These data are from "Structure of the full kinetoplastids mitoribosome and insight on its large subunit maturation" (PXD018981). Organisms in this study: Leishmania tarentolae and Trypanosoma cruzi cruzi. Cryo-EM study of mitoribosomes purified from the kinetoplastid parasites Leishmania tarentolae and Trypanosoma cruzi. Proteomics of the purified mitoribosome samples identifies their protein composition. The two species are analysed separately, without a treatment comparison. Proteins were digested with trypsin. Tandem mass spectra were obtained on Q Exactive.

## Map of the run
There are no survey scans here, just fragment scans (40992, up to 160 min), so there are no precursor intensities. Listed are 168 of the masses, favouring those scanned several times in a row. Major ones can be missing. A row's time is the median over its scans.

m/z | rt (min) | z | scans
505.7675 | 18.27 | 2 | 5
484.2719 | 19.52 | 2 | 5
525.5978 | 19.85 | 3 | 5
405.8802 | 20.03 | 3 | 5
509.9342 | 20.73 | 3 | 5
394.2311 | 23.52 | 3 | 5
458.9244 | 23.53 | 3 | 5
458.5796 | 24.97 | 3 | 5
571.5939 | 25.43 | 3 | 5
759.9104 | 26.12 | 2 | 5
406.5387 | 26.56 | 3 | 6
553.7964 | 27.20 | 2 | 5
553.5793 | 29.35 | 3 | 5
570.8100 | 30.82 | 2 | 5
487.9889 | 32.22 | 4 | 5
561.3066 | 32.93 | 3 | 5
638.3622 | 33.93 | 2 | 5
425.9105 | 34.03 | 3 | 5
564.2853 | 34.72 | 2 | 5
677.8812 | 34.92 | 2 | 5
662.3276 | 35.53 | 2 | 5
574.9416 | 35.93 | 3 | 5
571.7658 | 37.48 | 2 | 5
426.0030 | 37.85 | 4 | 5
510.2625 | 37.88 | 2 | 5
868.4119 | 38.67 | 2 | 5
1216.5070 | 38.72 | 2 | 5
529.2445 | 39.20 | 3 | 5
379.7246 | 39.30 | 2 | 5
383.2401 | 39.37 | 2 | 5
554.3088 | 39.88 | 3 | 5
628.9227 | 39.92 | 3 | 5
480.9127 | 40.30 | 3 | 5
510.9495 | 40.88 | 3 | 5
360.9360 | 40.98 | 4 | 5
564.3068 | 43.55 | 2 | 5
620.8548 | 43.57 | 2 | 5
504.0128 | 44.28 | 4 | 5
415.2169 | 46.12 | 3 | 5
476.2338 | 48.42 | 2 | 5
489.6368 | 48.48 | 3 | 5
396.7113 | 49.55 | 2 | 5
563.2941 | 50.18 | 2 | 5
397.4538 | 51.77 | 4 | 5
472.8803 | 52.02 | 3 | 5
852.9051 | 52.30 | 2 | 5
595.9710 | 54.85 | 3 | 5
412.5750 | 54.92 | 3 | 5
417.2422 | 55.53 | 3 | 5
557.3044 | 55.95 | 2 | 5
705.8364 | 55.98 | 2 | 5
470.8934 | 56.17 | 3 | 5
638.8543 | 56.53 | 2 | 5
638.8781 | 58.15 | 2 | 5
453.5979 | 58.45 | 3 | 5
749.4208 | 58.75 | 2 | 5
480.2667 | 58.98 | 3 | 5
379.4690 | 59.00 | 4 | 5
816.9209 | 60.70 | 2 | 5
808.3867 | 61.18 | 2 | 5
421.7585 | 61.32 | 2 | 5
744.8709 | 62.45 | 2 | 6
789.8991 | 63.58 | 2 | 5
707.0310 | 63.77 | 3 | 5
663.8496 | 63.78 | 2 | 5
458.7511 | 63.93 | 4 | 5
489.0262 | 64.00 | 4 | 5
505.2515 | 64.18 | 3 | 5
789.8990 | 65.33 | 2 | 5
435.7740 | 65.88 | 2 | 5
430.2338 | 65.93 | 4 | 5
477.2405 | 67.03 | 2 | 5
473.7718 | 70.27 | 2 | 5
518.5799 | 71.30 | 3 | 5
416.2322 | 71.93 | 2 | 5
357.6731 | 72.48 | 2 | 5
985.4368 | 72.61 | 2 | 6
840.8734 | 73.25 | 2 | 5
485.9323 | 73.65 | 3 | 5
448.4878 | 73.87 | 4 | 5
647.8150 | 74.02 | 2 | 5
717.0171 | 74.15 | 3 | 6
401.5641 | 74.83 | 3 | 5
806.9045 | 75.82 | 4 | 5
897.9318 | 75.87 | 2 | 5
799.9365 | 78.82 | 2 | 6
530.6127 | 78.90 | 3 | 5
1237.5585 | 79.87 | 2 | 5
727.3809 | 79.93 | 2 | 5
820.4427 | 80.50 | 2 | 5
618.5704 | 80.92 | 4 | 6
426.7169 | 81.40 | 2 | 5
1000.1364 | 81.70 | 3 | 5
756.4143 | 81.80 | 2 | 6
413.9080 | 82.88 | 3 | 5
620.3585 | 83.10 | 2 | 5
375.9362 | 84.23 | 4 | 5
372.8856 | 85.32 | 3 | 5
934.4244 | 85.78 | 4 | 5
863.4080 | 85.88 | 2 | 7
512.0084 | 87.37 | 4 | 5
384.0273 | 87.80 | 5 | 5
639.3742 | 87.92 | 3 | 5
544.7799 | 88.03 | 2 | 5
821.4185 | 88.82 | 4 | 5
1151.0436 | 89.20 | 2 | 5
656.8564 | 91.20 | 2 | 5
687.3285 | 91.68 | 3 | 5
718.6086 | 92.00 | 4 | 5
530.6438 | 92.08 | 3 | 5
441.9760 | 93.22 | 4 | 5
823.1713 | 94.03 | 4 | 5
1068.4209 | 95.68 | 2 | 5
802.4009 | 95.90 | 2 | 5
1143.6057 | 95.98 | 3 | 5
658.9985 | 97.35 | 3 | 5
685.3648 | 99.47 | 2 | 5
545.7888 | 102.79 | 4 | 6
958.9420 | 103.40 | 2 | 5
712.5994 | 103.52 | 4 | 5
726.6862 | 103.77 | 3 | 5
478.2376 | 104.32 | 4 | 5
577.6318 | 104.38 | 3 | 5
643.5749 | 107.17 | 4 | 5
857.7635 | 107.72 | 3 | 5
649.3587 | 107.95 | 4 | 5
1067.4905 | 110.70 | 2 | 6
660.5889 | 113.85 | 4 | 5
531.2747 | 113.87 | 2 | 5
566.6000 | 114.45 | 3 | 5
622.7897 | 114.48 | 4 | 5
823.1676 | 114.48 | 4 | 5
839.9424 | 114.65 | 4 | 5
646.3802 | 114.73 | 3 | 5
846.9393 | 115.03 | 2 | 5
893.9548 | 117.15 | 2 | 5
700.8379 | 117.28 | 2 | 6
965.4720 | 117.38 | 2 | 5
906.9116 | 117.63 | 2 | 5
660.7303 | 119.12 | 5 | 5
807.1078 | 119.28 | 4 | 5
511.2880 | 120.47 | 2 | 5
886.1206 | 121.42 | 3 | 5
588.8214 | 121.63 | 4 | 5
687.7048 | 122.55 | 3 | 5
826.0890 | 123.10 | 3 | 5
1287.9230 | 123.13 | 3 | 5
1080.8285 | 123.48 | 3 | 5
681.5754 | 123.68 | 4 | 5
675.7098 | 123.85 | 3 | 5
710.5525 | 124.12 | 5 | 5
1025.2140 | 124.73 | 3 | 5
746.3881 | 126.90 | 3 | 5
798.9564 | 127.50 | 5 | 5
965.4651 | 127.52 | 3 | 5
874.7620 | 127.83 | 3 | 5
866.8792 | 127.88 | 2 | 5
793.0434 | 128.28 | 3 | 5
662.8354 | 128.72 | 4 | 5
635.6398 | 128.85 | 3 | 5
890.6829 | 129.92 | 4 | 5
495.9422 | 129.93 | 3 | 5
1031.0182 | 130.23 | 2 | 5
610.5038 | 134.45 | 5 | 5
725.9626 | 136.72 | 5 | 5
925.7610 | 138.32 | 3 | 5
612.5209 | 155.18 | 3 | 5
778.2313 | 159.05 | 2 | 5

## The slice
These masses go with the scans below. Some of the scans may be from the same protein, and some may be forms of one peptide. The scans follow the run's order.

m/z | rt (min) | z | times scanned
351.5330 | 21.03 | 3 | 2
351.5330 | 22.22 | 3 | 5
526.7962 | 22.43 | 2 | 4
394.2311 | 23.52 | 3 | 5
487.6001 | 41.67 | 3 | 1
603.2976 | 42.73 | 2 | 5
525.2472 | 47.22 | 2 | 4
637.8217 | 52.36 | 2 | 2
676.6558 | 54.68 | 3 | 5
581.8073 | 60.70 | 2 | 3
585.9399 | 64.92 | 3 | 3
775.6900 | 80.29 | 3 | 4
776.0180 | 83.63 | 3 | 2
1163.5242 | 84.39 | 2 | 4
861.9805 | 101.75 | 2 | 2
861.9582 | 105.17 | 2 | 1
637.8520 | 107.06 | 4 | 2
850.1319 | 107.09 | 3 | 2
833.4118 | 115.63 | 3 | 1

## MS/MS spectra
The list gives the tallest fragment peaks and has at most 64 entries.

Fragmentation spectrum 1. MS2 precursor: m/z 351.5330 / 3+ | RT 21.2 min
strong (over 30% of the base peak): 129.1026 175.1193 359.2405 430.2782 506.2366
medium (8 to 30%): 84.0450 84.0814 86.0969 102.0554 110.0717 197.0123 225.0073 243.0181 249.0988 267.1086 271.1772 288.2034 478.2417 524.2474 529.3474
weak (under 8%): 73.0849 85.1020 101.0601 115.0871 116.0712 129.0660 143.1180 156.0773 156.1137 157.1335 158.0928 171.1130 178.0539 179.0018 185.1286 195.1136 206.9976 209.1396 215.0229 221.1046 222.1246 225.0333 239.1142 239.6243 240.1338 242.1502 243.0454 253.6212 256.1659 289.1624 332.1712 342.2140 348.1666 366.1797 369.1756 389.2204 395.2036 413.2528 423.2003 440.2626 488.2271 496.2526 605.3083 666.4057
Peaks accounted for: {"y_1": 175.1193, "y_2": 288.2034, "y_3": 359.2405, "y_4": 430.2782, "y_5": 529.3474, "y_6": 666.4057, "b_4": 524.2474, "y_1-NH3": 158.0928, "y_2-NH3": 271.1772, "y_3-NH3": 342.2140, "y_4-NH3": 413.2528, "y_7-H2O++": 389.2204, "b_2-H2O": 240.1338, "b_3-H2O": 369.1756, "b_4-H2O": 506.2366, "b_4-H2O++": 253.6212, "b_5-H2O": 605.3083, "a_1": 102.0554, "a_4": 496.2526, "int(VA-CO)": 143.1180, "int(AL-CO)": 157.1335, "int(VA)": 171.1130, "int(AL)": 185.1286, "int(EH-CO)": 239.1142, "int(VAA)": 242.1502, "int(EH-H2O)": 249.0988, "int(AAL)": 256.1659, "int(EH)": 267.1086, "int(EHV-H2O)": 348.1666, "int(EHV)": 366.1797, "int(KEH)": 395.2036, "Imm-E-H2O": 84.0450, "Imm-K-NH3": 84.0814, "Imm-L/I": 86.0969, "Imm-H": 110.0717}
Putative peptide: EKEHVAALR (confidence 0.99)
From: Uncharacterized protein (LtaPh_3408100, A0A640KRK2)

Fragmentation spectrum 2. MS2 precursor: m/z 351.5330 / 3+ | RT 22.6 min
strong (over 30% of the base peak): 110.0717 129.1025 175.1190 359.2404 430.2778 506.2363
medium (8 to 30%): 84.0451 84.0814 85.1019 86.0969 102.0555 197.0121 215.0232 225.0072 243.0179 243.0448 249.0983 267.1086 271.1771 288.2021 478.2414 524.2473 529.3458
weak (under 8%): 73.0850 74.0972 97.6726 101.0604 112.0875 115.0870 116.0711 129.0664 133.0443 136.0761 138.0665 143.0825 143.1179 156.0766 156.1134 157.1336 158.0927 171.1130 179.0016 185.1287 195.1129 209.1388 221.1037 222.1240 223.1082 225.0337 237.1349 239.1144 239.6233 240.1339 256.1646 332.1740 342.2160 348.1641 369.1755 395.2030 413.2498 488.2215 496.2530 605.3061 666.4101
The same precursor as scan 1. Shared peaks include scan 1's b_4, y_1, y_2, y_3, y_4, y_5 and y_6.
Peaks accounted for: {"y_1": 175.1190, "y_2": 288.2021, "y_3": 359.2404, "y_4": 430.2778, "y_5": 529.3458, "y_6": 666.4101, "b_4": 524.2473, "y_1-NH3": 158.0927, "y_2-NH3": 271.1771, "y_3-NH3": 342.2160, "y_4-NH3": 413.2498, "b_2-H2O": 240.1339, "b_3-H2O": 369.1755, "b_4-H2O": 506.2363, "b_5-H2O": 605.3061, "a_1": 102.0555, "a_4": 496.2530, "int(AA-CO)": 115.0870, "int(AA)": 143.0825, "int(VA-CO)": 143.1179, "int(AL-CO)": 157.1336, "int(VA)": 171.1130, "int(AL)": 185.1287, "int(HV-CO)": 209.1388, "int(HV)": 237.1349, "int(EH-CO)": 239.1144, "int(EH-H2O)": 249.0983, "int(AAL)": 256.1646, "int(EH)": 267.1086, "int(KEH)": 395.2030, "Imm-E-H2O": 84.0451, "Imm-K-NH3": 84.0814, "Imm-L/I": 86.0969, "Imm-H": 110.0717, "Imm-R-NH3": 112.0875}
Putative peptide: EKEHVAALR (confidence 0.99)
From: Uncharacterized protein (LtaPh_3408100, A0A640KRK2)

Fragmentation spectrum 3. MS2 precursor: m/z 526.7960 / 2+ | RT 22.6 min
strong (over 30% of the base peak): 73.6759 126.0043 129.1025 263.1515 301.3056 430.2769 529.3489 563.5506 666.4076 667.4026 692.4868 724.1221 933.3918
Same neutral mass as scan 1, at another charge. Recurring here: scan 1's y_4, y_5 and y_6.
Peaks accounted for: {"y_4": 430.2769, "y_5": 529.3489, "y_6": 666.4076}
Putative peptide: EKEHVAALR (confidence 0.90)
From: Uncharacterized protein (LtaPh_3408100, A0A640KRK2)

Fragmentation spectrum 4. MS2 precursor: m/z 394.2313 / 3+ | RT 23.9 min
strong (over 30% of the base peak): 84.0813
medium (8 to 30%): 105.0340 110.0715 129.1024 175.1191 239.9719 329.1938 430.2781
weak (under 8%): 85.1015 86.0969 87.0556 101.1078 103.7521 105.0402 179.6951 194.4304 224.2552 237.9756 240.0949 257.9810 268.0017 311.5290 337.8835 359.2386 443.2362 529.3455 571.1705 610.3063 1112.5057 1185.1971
Against scan 1, this peptide measures about 128.09 Da heavier. The peaks in common include scan 1's y_1, y_3, y_4 and y_5.
Peaks accounted for: {"y_1": 175.1191, "y_3": 359.2386, "y_4": 430.2781, "y_5": 529.3455, "a_1": 101.1078, "Imm-K-NH3": 84.0813, "Imm-L/I": 86.0969, "Imm-H": 110.0715}
Putative peptide: KEKEHVAALR (confidence 0.90)
From: Uncharacterized protein (LtaPh_3408100, A0A640KRK2)

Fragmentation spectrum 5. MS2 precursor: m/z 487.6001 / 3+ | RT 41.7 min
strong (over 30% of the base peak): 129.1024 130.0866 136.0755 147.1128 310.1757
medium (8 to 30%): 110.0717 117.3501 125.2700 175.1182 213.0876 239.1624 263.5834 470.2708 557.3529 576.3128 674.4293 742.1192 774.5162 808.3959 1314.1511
Peaks accounted for: none made
Putative peptide: unknown

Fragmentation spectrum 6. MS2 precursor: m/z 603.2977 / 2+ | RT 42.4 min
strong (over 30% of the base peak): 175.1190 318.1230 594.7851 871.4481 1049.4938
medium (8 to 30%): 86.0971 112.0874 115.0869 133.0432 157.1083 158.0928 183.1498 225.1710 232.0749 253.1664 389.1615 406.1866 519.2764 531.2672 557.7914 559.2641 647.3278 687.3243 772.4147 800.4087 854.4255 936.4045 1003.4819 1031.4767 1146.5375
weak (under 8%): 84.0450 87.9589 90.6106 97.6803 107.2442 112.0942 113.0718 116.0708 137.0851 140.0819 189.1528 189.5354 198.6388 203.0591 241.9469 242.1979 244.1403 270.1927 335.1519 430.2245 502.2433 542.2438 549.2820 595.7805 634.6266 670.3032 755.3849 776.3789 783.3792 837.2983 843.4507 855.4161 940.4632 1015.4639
Peaks accounted for: {"y_1": 175.1190, "y_2": 335.1519, "y_3": 406.1866, "y_4": 519.2764, "y_5": 647.3278, "y_6": 776.3789, "y_7": 936.4045, "y_8": 1049.4938, "b_2": 270.1927, "b_3": 430.2245, "b_4": 559.2641, "b_5": 687.3243, "b_6": 800.4087, "b_7": 871.4481, "b_8": 1031.4767, "y_1-H2O": 157.1083, "y_1-NH3": 158.0928, "y_2-NH3": 318.1230, "y_3-NH3": 389.1615, "y_4-NH3": 502.2433, "b_2-NH3": 253.1664, "b_4-NH3": 542.2438, "b_5-NH3": 670.3032, "b_6-NH3": 783.3792, "b_7-NH3": 854.4255, "a_2": 242.1979, "a_4": 531.2672, "a_6": 772.4147, "a_7": 843.4507, "a_8": 1003.4819, "prec-NH3++": 594.7851, "int(AC(cam))": 232.0749, "Imm-E-H2O": 84.0450, "Imm-L/I": 86.0971, "Imm-R-NH3": 112.0874, "Imm-C(cam)": 133.0432}
Putative peptide: RLC(cam)EQIAC(cam)R (confidence 0.99)
From: Uncharacterized protein (LtaPh_3408100, A0A640KRK2)

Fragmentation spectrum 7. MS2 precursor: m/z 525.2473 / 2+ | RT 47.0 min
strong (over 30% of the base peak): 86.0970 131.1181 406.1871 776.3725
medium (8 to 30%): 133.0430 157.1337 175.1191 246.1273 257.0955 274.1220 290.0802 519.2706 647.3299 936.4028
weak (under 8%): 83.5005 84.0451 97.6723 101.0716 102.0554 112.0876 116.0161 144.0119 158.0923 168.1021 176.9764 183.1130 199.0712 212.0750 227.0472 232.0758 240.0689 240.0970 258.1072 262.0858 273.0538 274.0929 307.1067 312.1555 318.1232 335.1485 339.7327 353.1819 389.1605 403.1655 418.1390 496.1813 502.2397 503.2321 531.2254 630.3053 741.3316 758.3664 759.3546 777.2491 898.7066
Relative to scan 6, this peptide measures about 156.10 Da lighter. The peaks in common include scan 6's y_1, y_2, y_3, y_4, y_5, y_6 and y_7. Moved by the same mass: scan 6's b_3 to 274.1220 (b_2 here), b_4 to 403.1655 (b_3 here), b_5 to 531.2254 (b_4 here).
Peaks accounted for: {"y_1": 175.1191, "y_2": 335.1485, "y_3": 406.1871, "y_4": 519.2706, "y_5": 647.3299, "y_6": 776.3725, "y_7": 936.4028, "b_2": 274.1220, "b_3": 403.1655, "b_4": 531.2254, "y_1-NH3": 158.0923, "y_2-NH3": 318.1232, "y_3-NH3": 389.1605, "y_4-NH3": 502.2397, "y_5-NH3": 630.3053, "y_6-H2O": 758.3664, "a_2": 246.1273, "a_4": 503.2321, "int(AC(cam))": 232.0758, "int(EQ-H2O)": 240.0970, "int(EQ)": 258.1072, "int(C(cam)E-CO)": 262.0858, "int(C(cam)E)": 290.0802, "int(C(cam)EQ)": 418.1390, "Imm-E-H2O": 84.0451, "Imm-L/I": 86.0970, "Imm-Q": 101.0716, "Imm-E": 102.0554, "Imm-R-NH3": 112.0876, "Imm-C(cam)": 133.0430}
Putative peptide: LC(cam)EQIAC(cam)R (confidence 0.99)
From: Uncharacterized protein (LtaPh_3408100, A0A640KRK2)

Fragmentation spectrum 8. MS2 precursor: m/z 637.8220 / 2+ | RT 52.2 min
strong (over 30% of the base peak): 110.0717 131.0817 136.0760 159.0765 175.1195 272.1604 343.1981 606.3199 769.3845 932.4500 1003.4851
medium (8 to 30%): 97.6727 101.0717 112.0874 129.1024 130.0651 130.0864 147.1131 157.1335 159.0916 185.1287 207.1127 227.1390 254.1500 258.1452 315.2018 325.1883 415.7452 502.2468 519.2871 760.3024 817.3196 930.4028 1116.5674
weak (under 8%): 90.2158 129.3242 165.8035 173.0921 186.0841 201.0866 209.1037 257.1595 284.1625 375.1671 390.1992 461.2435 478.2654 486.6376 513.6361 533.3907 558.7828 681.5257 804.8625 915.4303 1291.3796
Peaks accounted for: {"y_1": 175.1195, "y_4": 519.2871, "y_5": 606.3199, "y_6": 769.3845, "y_7": 932.4500, "y_8": 1003.4851, "y_8++": 502.2468, "y_9": 1116.5674, "y_9++": 558.7828, "b_2": 159.0765, "b_3": 272.1604, "b_4": 343.1981, "y_7-NH3": 915.4303, "b_3-H2O": 254.1500, "b_4-H2O": 325.1883, "a_2": 131.0817, "a_4": 315.2018, "int(AL-CO)": 157.1335, "int(AL)": 185.1287, "int(KE)": 258.1452, "Imm-R-NH3": 112.0874, "Imm-Y": 136.0760}
Putative peptide: SALAYYSSKER (confidence 0.99)
From: Uncharacterized protein (LtaPh_3408100, A0A640KRK2)

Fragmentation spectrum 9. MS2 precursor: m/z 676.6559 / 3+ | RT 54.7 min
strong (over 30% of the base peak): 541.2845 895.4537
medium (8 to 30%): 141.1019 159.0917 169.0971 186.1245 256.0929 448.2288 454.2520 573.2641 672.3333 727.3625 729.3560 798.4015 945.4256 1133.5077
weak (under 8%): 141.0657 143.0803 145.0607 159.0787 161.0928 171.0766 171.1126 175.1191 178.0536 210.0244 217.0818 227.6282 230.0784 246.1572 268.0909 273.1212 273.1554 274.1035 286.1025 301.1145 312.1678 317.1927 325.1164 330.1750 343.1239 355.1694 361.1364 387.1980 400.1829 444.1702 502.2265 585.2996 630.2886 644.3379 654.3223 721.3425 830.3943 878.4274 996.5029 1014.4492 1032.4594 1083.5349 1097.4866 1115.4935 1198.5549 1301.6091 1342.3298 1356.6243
Peaks accounted for: {"y_1": 175.1191, "y_2": 246.1572, "y_3": 317.1927, "y_4": 454.2520, "y_4++": 227.6282, "y_5": 541.2845, "y_6": 727.3625, "y_7": 798.4015, "y_8": 895.4537, "y_8++": 448.2288, "y_9": 996.5029, "y_10": 1083.5349, "y_11": 1198.5549, "y_13": 1356.6243, "b_2": 145.0607, "b_3": 273.1554, "b_4": 330.1750, "b_5": 387.1980, "b_6": 502.2265, "b_7": 573.2641, "b_8": 672.3333, "b_9": 729.3560, "b_10": 830.3943, "b_11": 945.4256, "b_12": 1032.4594, "b_13": 1133.5077, "b_15": 1301.6091, "y_8-NH3": 878.4274, "b_4-H2O": 312.1678, "b_8-H2O": 654.3223, "b_12-H2O": 1014.4492, "b_13-H2O": 1115.4935, "a_8": 644.3379, "int(PA-CO)": 141.1019, "int(AA)": 143.0803, "int(PA)": 169.0971, "int(AV)": 171.1126, "int(GK)": 186.1245, "int(TD)": 217.0818, "int(GGD)": 230.0784, "int(GTD-H2O)": 256.0929, "int(GTD)": 274.1035, "int(GGDA)": 301.1145, "int(GTDS)": 361.1364, "Imm-W": 159.0917}
Putative peptide: SGKGGDAVGTDSTPAWSHAAR (confidence 0.99)
From: Uncharacterized protein (LtaPh_3408100, A0A640KRK2)

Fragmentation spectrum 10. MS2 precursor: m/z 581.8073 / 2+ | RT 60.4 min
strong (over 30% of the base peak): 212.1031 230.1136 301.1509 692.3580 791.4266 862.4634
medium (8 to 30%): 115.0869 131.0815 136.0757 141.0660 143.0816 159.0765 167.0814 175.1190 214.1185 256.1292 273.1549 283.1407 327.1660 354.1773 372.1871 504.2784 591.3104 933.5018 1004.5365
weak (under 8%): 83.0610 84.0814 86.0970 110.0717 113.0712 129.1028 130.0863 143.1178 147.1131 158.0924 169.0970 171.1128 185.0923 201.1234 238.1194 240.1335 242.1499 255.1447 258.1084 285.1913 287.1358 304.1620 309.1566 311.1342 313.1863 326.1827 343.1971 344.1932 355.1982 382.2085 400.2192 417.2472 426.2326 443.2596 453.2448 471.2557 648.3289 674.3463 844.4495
Peaks accounted for: {"y_1": 175.1190, "y_2": 304.1620, "y_3": 417.2472, "y_4": 504.2784, "y_5": 591.3104, "y_6": 692.3580, "y_7": 791.4266, "y_8": 862.4634, "y_9": 933.5018, "y_10": 1004.5365, "b_2": 159.0765, "b_3": 230.1136, "b_4": 301.1509, "b_5": 372.1871, "b_6": 471.2557, "y_1-NH3": 158.0924, "y_2-NH3": 287.1358, "y_3-NH3": 400.2192, "y_6-H2O": 674.3463, "y_8-H2O": 844.4495, "b_2-H2O": 141.0660, "b_3-H2O": 212.1031, "b_4-H2O": 283.1407, "b_5-H2O": 354.1773, "b_6-H2O": 453.2448, "a_2": 131.0815, "a_4": 273.1549, "a_5": 344.1932, "a_6": 443.2596, "int(AA-CO)": 115.0869, "int(AA)": 143.0816, "int(AV-CO)": 143.1178, "int(AV)": 171.1128, "int(VT)": 201.1234, "int(AAA)": 214.1185, "int(AAV)": 242.1499, "int(AAAV)": 313.1863, "int(AAVT)": 343.1971, "Imm-L/I": 86.0970}
Putative peptide: ASAAAVTSSLER (confidence 0.99)
From: Uncharacterized protein (LtaPh_3408100, A0A640KRK2)

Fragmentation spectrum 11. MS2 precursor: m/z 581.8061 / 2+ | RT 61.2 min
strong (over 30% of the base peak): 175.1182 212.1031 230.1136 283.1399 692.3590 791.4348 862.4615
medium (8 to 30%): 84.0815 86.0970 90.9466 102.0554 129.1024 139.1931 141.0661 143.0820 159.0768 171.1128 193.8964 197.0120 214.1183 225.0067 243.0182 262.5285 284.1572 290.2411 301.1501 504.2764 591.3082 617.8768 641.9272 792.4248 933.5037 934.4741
The same precursor as scan 10. Recurring here: scan 10's b_4, y_1, y_4, y_5, y_6, y_7, y_8 and y_9.
Peaks accounted for: {"y_1": 175.1182, "y_4": 504.2764, "y_5": 591.3082, "y_6": 692.3590, "y_7": 791.4348, "y_8": 862.4615, "y_9": 933.5037, "b_2": 159.0768, "b_3": 230.1136, "b_4": 301.1501, "b_2-H2O": 141.0661, "b_3-H2O": 212.1031, "b_4-H2O": 283.1399, "int(AA)": 143.0820, "int(AV)": 171.1128, "int(AAA)": 214.1183, "Imm-L/I": 86.0970, "Imm-E": 102.0554}
Putative peptide: ASAAAVTSSLER (confidence 0.99)
From: Uncharacterized protein (LtaPh_3408100, A0A640KRK2)

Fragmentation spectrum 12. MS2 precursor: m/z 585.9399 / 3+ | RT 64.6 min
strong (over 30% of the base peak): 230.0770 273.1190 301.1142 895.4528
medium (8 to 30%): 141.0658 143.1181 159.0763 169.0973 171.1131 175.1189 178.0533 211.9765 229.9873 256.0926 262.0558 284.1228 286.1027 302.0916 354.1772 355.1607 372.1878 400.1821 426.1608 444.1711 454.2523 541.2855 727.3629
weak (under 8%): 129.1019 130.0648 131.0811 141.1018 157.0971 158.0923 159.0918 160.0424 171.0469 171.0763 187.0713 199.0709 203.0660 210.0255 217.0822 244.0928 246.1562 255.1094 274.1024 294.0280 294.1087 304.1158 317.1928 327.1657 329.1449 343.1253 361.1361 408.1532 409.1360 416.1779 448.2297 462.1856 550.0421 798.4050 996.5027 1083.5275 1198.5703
Relative to scan 9, the neutral mass is about 272.15 Da lighter. The peaks in common include scan 9's y_5, y_6, y_7, y_8, y_8++, y_9, y_10 and y_11. Shifted by that mass: scan 9's b_6 to 230.0770 (b_3 here), b_7 to 301.1142 (b_4 here), b_8 to 400.1821 (b_5 here).
Peaks accounted for: {"y_1": 175.1189, "y_2": 246.1562, "y_3": 317.1928, "y_4": 454.2523, "y_5": 541.2855, "y_6": 727.3629, "y_7": 798.4050, "y_8": 895.4528, "y_8++": 448.2297, "y_9": 996.5027, "y_10": 1083.5275, "y_11": 1198.5703, "b_3": 230.0770, "b_4": 301.1142, "b_5": 400.1821, "y_1-NH3": 158.0923, "a_4": 273.1190, "a_5": 372.1878, "int(VG-CO)": 129.1019, "int(GT-CO)": 131.0811, "int(GT-H2O)": 141.0658, "int(PA-CO)": 141.1018, "int(AV-CO)": 143.1181, "int(VG)": 157.0971, "int(GT)": 159.0763, "int(PA)": 169.0973, "int(AV)": 171.1131, "int(DA)": 187.0713, "int(TD-H2O)": 199.0709, "int(DS)": 203.0660, "int(TD)": 217.0822, "int(GDA)": 244.0928, "int(GTD-H2O)": 256.0926, "int(GTD)": 274.1024, "int(TDS-H2O)": 286.1027, "int(TDS)": 304.1158, "int(GTDS)": 361.1361, "Imm-W": 159.0918}
Putative peptide: GGDAVGTDSTPAWSHAAR (confidence 0.99)
From: Uncharacterized protein (LtaPh_3408100, A0A640KRK2)

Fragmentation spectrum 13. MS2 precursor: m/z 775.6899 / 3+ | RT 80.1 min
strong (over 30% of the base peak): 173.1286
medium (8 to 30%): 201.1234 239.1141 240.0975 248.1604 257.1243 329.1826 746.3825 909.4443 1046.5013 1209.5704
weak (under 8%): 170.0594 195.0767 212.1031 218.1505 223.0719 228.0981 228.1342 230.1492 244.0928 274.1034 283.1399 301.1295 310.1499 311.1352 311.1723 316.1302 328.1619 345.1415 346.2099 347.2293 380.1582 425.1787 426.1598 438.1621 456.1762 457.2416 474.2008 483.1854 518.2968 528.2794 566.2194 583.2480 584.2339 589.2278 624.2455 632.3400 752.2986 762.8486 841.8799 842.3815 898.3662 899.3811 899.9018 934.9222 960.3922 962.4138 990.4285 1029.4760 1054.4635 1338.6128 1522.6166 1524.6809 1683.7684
Peaks accounted for: {"y_2": 248.1604, "y_3": 347.2293, "y_5": 518.2968, "y_6": 632.3400, "y_7": 746.3825, "y_8": 909.4443, "y_9": 1046.5013, "y_10": 1209.5704, "y_11": 1338.6128, "y_12": 1524.6809, "y_12++": 762.8486, "y_14++": 841.8799, "y_16++": 934.9222, "b_2": 201.1234, "b_3": 329.1826, "b_4": 457.2416, "b_5": 528.2794, "y_2-H2O": 230.1492, "y_9-NH3": 1029.4760, "y_17-NH3++": 990.4285, "y_18-NH3++": 1054.4635, "b_3-H2O": 311.1723, "a_2": 173.1286, "int(VQ)": 228.1342, "int(ADG)": 244.0928, "int(QQ)": 257.1243, "int(DGT)": 274.1034, "int(YH)": 301.1295, "int(WE)": 316.1302, "int(QQA)": 328.1619, "int(ADGT)": 345.1415, "int(GTWE)": 474.2008, "y_14++ isotope": 842.3815}
Putative peptide: TVQQADGTWEYHYNNGNVTK (confidence 0.99)
From: Uncharacterized protein (LtaPh_3408100, A0A640KRK2)

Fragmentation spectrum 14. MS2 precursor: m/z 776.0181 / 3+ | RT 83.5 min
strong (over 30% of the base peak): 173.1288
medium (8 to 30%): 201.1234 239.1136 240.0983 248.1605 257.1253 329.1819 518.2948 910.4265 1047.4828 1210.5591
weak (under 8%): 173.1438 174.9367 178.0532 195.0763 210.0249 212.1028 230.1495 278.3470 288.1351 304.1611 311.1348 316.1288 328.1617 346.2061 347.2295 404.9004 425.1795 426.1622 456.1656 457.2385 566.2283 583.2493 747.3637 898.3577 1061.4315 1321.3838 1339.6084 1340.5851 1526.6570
Relative to scan 13, the neutral mass is about 0.98 Da heavier. The peaks in common include scan 13's b_2, b_3, b_4, y_2, y_3 and y_5. Shifted by that mass: that scan's y_7 to 747.3637, y_8 to 910.4265, y_9 to 1047.4828, y_10 to 1210.5591.
Peaks accounted for: {"y_2": 248.1605, "y_3": 347.2295, "y_5": 518.2948, "y_7": 747.3637, "y_8": 910.4265, "y_9": 1047.4828, "y_10": 1210.5591, "b_2": 201.1234, "b_3": 329.1819, "b_4": 457.2385, "y_2-H2O": 230.1495, "a_2": 173.1288, "int(QQ)": 257.1253, "int(TW)": 288.1351, "int(WE)": 316.1288, "int(QQA)": 328.1617}
Putative peptide: TVQQADGTWEYHYNN(deam)GNVTK (confidence 0.90) / TVQQADGTWEYHYN(deam)NGNVTK (confidence 0.05)
From: Uncharacterized protein (LtaPh_3408100, A0A640KRK2)

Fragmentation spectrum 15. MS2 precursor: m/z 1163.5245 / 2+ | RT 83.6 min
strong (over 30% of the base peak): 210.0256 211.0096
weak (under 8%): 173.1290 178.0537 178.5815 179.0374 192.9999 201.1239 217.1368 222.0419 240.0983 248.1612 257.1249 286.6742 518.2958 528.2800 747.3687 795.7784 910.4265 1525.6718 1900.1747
The same neutral mass as scan 14, at another charge and at about the same time. The peaks in common include that scan's b_2, y_2, y_5, y_7 and y_8.
Peaks accounted for: {"y_2": 248.1612, "y_5": 518.2958, "y_7": 747.3687, "y_8": 910.4265, "y_12": 1525.6718, "b_2": 201.1239, "b_5": 528.2800, "a_2": 173.1290}
Putative peptide: TVQQADGTWEYHYNN(deam)GNVTK (confidence 0.85) / TVQQADGTWEYHYN(deam)NGNVTK (confidence 0.05)
From: Uncharacterized protein (LtaPh_3408100, A0A640KRK2)

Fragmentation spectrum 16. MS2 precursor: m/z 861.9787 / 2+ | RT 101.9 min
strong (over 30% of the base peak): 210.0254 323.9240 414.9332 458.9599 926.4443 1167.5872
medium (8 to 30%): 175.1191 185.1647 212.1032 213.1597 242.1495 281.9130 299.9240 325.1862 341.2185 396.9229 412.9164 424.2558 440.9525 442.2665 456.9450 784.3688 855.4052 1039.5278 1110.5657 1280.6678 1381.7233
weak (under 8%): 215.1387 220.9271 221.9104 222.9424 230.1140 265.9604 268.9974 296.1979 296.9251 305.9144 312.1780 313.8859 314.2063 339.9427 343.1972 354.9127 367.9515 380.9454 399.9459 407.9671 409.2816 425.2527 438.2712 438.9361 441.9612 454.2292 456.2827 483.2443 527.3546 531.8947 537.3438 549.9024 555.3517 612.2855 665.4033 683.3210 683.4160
Peaks accounted for: {"y_1": 175.1191, "y_2": 312.1780, "y_4": 483.2443, "y_5": 612.2855, "y_6": 683.3210, "y_7": 784.3688, "y_8": 855.4052, "y_9": 926.4443, "y_10": 1039.5278, "y_11": 1110.5657, "y_12": 1167.5872, "y_13": 1280.6678, "y_14": 1381.7233, "b_2": 213.1597, "b_3": 341.2185, "b_4": 442.2665, "b_5": 555.3517, "b_7": 683.4160, "b_4-H2O": 424.2558, "b_5-H2O": 537.3438, "b_7-H2O": 665.4033, "a_2": 185.1647, "a_5": 527.3546, "int(LGA)": 242.1495, "int(LQT-H2O)": 325.1862, "int(LQT)": 343.1972, "int(LQTL)": 456.2827}
Putative peptide: VLQTLGALAATAEGNHR with an M+1 precursor (confidence 0.90)
From: Uncharacterized protein (LtaPh_3408100, A0A640KRK2)

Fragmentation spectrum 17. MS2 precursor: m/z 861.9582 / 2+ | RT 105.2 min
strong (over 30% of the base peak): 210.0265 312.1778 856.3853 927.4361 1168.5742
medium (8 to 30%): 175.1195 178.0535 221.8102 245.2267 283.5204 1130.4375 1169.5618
Peaks accounted for: {"y_1": 175.1195, "y_2": 312.1778, "y_8": 856.3853, "y_9": 927.4361, "y_12": 1168.5742}
Putative peptide: VLQTLGALAATAEGN(deam)HR (confidence 0.90)
From: Uncharacterized protein (LtaPh_3408100, A0A640KRK2)

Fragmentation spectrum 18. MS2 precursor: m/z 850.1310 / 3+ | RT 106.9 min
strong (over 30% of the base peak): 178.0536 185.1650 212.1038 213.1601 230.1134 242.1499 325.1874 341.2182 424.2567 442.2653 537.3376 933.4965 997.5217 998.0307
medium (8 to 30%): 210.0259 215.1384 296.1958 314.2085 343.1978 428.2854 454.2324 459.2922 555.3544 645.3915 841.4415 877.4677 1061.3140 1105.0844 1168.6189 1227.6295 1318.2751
Peaks accounted for: {"y_4": 459.2922, "y_6": 645.3915, "y_16++": 841.4415, "y_18++": 933.4965, "y_20++": 997.5217, "y_23++": 1168.6189, "b_2": 213.1601, "b_3": 341.2182, "b_4": 442.2653, "b_5": 555.3544, "b_4-H2O": 424.2567, "b_5-H2O": 537.3376, "a_2": 185.1650, "int(QT-H2O)": 212.1038, "int(TL)": 215.1384, "int(QT)": 230.1134, "int(LQ)": 242.1499, "int(LQT-H2O)": 325.1874, "int(LQT)": 343.1978, "y_20++ isotope": 998.0307}
Putative peptide: VLQTLGALAATAEGNHRAESVAQIK (confidence 0.90)
From: Uncharacterized protein (LtaPh_3408100, A0A640KRK2)

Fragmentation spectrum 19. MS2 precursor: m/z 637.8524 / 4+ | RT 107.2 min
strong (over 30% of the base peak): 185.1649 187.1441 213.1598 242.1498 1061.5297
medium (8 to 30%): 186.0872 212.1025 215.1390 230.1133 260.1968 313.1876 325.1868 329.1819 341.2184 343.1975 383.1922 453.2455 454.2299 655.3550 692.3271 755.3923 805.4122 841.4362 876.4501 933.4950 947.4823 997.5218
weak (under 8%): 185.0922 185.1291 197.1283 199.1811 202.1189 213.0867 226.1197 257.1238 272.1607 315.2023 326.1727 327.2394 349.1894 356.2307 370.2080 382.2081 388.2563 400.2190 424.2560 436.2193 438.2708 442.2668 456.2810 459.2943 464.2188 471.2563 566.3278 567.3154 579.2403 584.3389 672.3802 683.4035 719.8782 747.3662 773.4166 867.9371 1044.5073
Same neutral mass as scan 18, in a different charge state and at about the same time. Shared peaks include that scan's b_2, b_3, b_4, y_4, y_16++, y_18++ and y_20++.
Peaks accounted for: {"y_2": 260.1968, "y_3": 388.2563, "y_4": 459.2943, "y_12++": 655.3550, "y_13++": 719.8782, "y_14++": 755.3923, "y_16++": 841.4362, "y_18++": 933.4950, "y_20++": 997.5218, "b_2": 213.1598, "b_3": 341.2184, "b_4": 442.2668, "b_7": 683.4035, "b_4-H2O": 424.2560, "a_2": 185.1649, "int(LGA)": 242.1498, "int(TLG)": 272.1607, "int(AQI)": 313.1876, "int(LQT-H2O)": 325.1868, "int(LQT)": 343.1975, "int(LQTL)": 456.2810}
Putative peptide: VLQTLGALAATAEGNHRAESVAQIK (confidence 0.99)
From: Uncharacterized protein (LtaPh_3408100, A0A640KRK2)
Further peaks fit a co-eluting peptide: TINAAILDDAMK [z=2] - b_2 215.1390, b_3 329.1819, y_3 349.1894, b_4 400.2190, y_4 464.2188, b_5 471.2563, y_5 579.2403, b_6 584.3389, y_6 692.3271, y_7 805.4122, y_8 876.4501, y_9 947.4823, y_10 1061.5297

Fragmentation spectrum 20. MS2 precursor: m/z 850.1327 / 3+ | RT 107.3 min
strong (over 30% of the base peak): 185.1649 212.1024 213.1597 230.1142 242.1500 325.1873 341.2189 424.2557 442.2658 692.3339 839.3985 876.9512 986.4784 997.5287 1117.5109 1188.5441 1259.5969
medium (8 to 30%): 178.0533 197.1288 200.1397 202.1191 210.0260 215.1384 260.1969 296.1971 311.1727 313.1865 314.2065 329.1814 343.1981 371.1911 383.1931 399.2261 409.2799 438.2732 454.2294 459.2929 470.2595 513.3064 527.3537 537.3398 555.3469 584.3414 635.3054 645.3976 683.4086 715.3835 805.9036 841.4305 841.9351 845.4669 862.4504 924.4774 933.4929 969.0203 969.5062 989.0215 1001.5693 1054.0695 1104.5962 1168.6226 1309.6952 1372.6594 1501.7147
Same neutral mass as scan 19, in a different charge state and at about the same time. The peaks in common include scan 19's b_3, b_4, b_7, y_2, y_4, y_16++, y_18++ and y_20++.
Peaks accounted for: {"y_2": 260.1969, "y_4": 459.2929, "y_6": 645.3976, "y_8": 845.4669, "y_9": 1001.5693, "y_12": 1309.6952, "y_15++": 805.9036, "y_16++": 841.4305, "y_17++": 876.9512, "y_18++": 933.4929, "y_19++": 969.0203, "y_20++": 997.5287, "y_21++": 1054.0695, "y_22++": 1104.5962, "y_23++": 1168.6226, "b_2": 213.1597, "b_3": 341.2189, "b_4": 442.2658, "b_5": 555.3469, "b_7": 683.4086, "y_18-H2O++": 924.4774, "y_20-NH3++": 989.0215, "b_4-H2O": 424.2557, "b_5-H2O": 537.3398, "a_2": 185.1649, "a_5": 527.3537, "int(TL-H2O)": 197.1288, "int(QT-CO)": 202.1191, "int(QT-H2O)": 212.1024, "int(TL)": 215.1384, "int(QT)": 230.1142, "int(LQ)": 242.1500, "int(AQI)": 313.1865, "int(LQT-H2O)": 325.1873, "int(LQT)": 343.1981, "y_16++ isotope": 841.9351}
Putative peptide: VLQTLGALAATAEGNHRAESVAQIK (confidence 0.99)
From: Uncharacterized protein (LtaPh_3408100, A0A640KRK2)
Further peaks fit a co-eluting peptide: AKELAAMFFGGSSAASR [z=2] - b_2 200.1397, b_3 329.1814, b_5 513.3064, b_6 584.3414, y_8 692.3339, b_7 715.3835, y_9 839.3985, b_8 862.4504, y_11 1117.5109, y_12 1188.5441, y_14 1372.6594, y_15 1501.7147

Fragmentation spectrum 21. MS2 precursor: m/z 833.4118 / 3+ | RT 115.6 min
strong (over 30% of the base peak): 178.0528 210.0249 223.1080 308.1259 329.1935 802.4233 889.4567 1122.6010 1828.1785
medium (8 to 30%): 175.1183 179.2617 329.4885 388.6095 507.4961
Peaks accounted for: {"y_1": 175.1183, "y_3": 329.1935, "y_8": 802.4233, "y_9": 889.4567, "b_3": 308.1259, "a_2": 223.1080}
Putative peptide: SYGSVSAFKDSVMLHSTGAMIPGR (confidence 0.60) / other (confidence 0.40)
From: Uncharacterized protein (LtaPh_3408100, A0A640KRK2), if the peptide is right

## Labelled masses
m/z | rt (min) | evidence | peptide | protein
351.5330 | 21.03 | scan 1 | EKEHVAALR | Uncharacterized protein (A0A640KRK2)
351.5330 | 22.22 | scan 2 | EKEHVAALR | Uncharacterized protein (A0A640KRK2)
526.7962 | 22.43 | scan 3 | EKEHVAALR | Uncharacterized protein (A0A640KRK2)
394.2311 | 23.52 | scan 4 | KEKEHVAALR | Uncharacterized protein (A0A640KRK2)
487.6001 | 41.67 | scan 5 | no label | -
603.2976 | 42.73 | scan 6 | RLC(cam)EQIAC(cam)R | Uncharacterized protein (A0A640KRK2)
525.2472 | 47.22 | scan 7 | LC(cam)EQIAC(cam)R | Uncharacterized protein (A0A640KRK2)
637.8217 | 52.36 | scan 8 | SALAYYSSKER | Uncharacterized protein (A0A640KRK2)
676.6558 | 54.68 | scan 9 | SGKGGDAVGTDSTPAWSHAAR | Uncharacterized protein (A0A640KRK2)
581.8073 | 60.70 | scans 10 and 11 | ASAAAVTSSLER | Uncharacterized protein (A0A640KRK2)
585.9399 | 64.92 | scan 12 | GGDAVGTDSTPAWSHAAR | Uncharacterized protein (A0A640KRK2)
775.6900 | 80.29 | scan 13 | TVQQADGTWEYHYNNGNVTK | Uncharacterized protein (A0A640KRK2)
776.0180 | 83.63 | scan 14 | TVQQADGTWEYHYNN(deam)GNVTK (site uncertain) | Uncharacterized protein (A0A640KRK2)
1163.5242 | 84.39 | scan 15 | TVQQADGTWEYHYNN(deam)GNVTK (site uncertain) | Uncharacterized protein (A0A640KRK2)
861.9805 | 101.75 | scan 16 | VLQTLGALAATAEGNHR with an M+1 precursor | Uncharacterized protein (A0A640KRK2)
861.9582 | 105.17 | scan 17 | VLQTLGALAATAEGN(deam)HR | Uncharacterized protein (A0A640KRK2)
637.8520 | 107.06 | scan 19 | VLQTLGALAATAEGNHRAESVAQIK | Uncharacterized protein (A0A640KRK2)
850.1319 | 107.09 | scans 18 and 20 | VLQTLGALAATAEGNHRAESVAQIK | Uncharacterized protein (A0A640KRK2)
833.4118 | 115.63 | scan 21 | SYGSVSAFKDSVMLHSTGAMIPGR (uncertain) | Uncharacterized protein (A0A640KRK2), if the peptide is right

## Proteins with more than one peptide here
- Scans 1, 2, 3, 4, 6, 7, 8, 9, 10, 11, 12, 13, 14, 15, 16, 17, 18, 19 and 20: 11 peptides of Uncharacterized protein (LtaPh_3408100, A0A640KRK2). These scans cover residues 212-266, 293-303, 312-321, 358-369 and 419-438 of its 495 residues. Scan 21 may belong here too.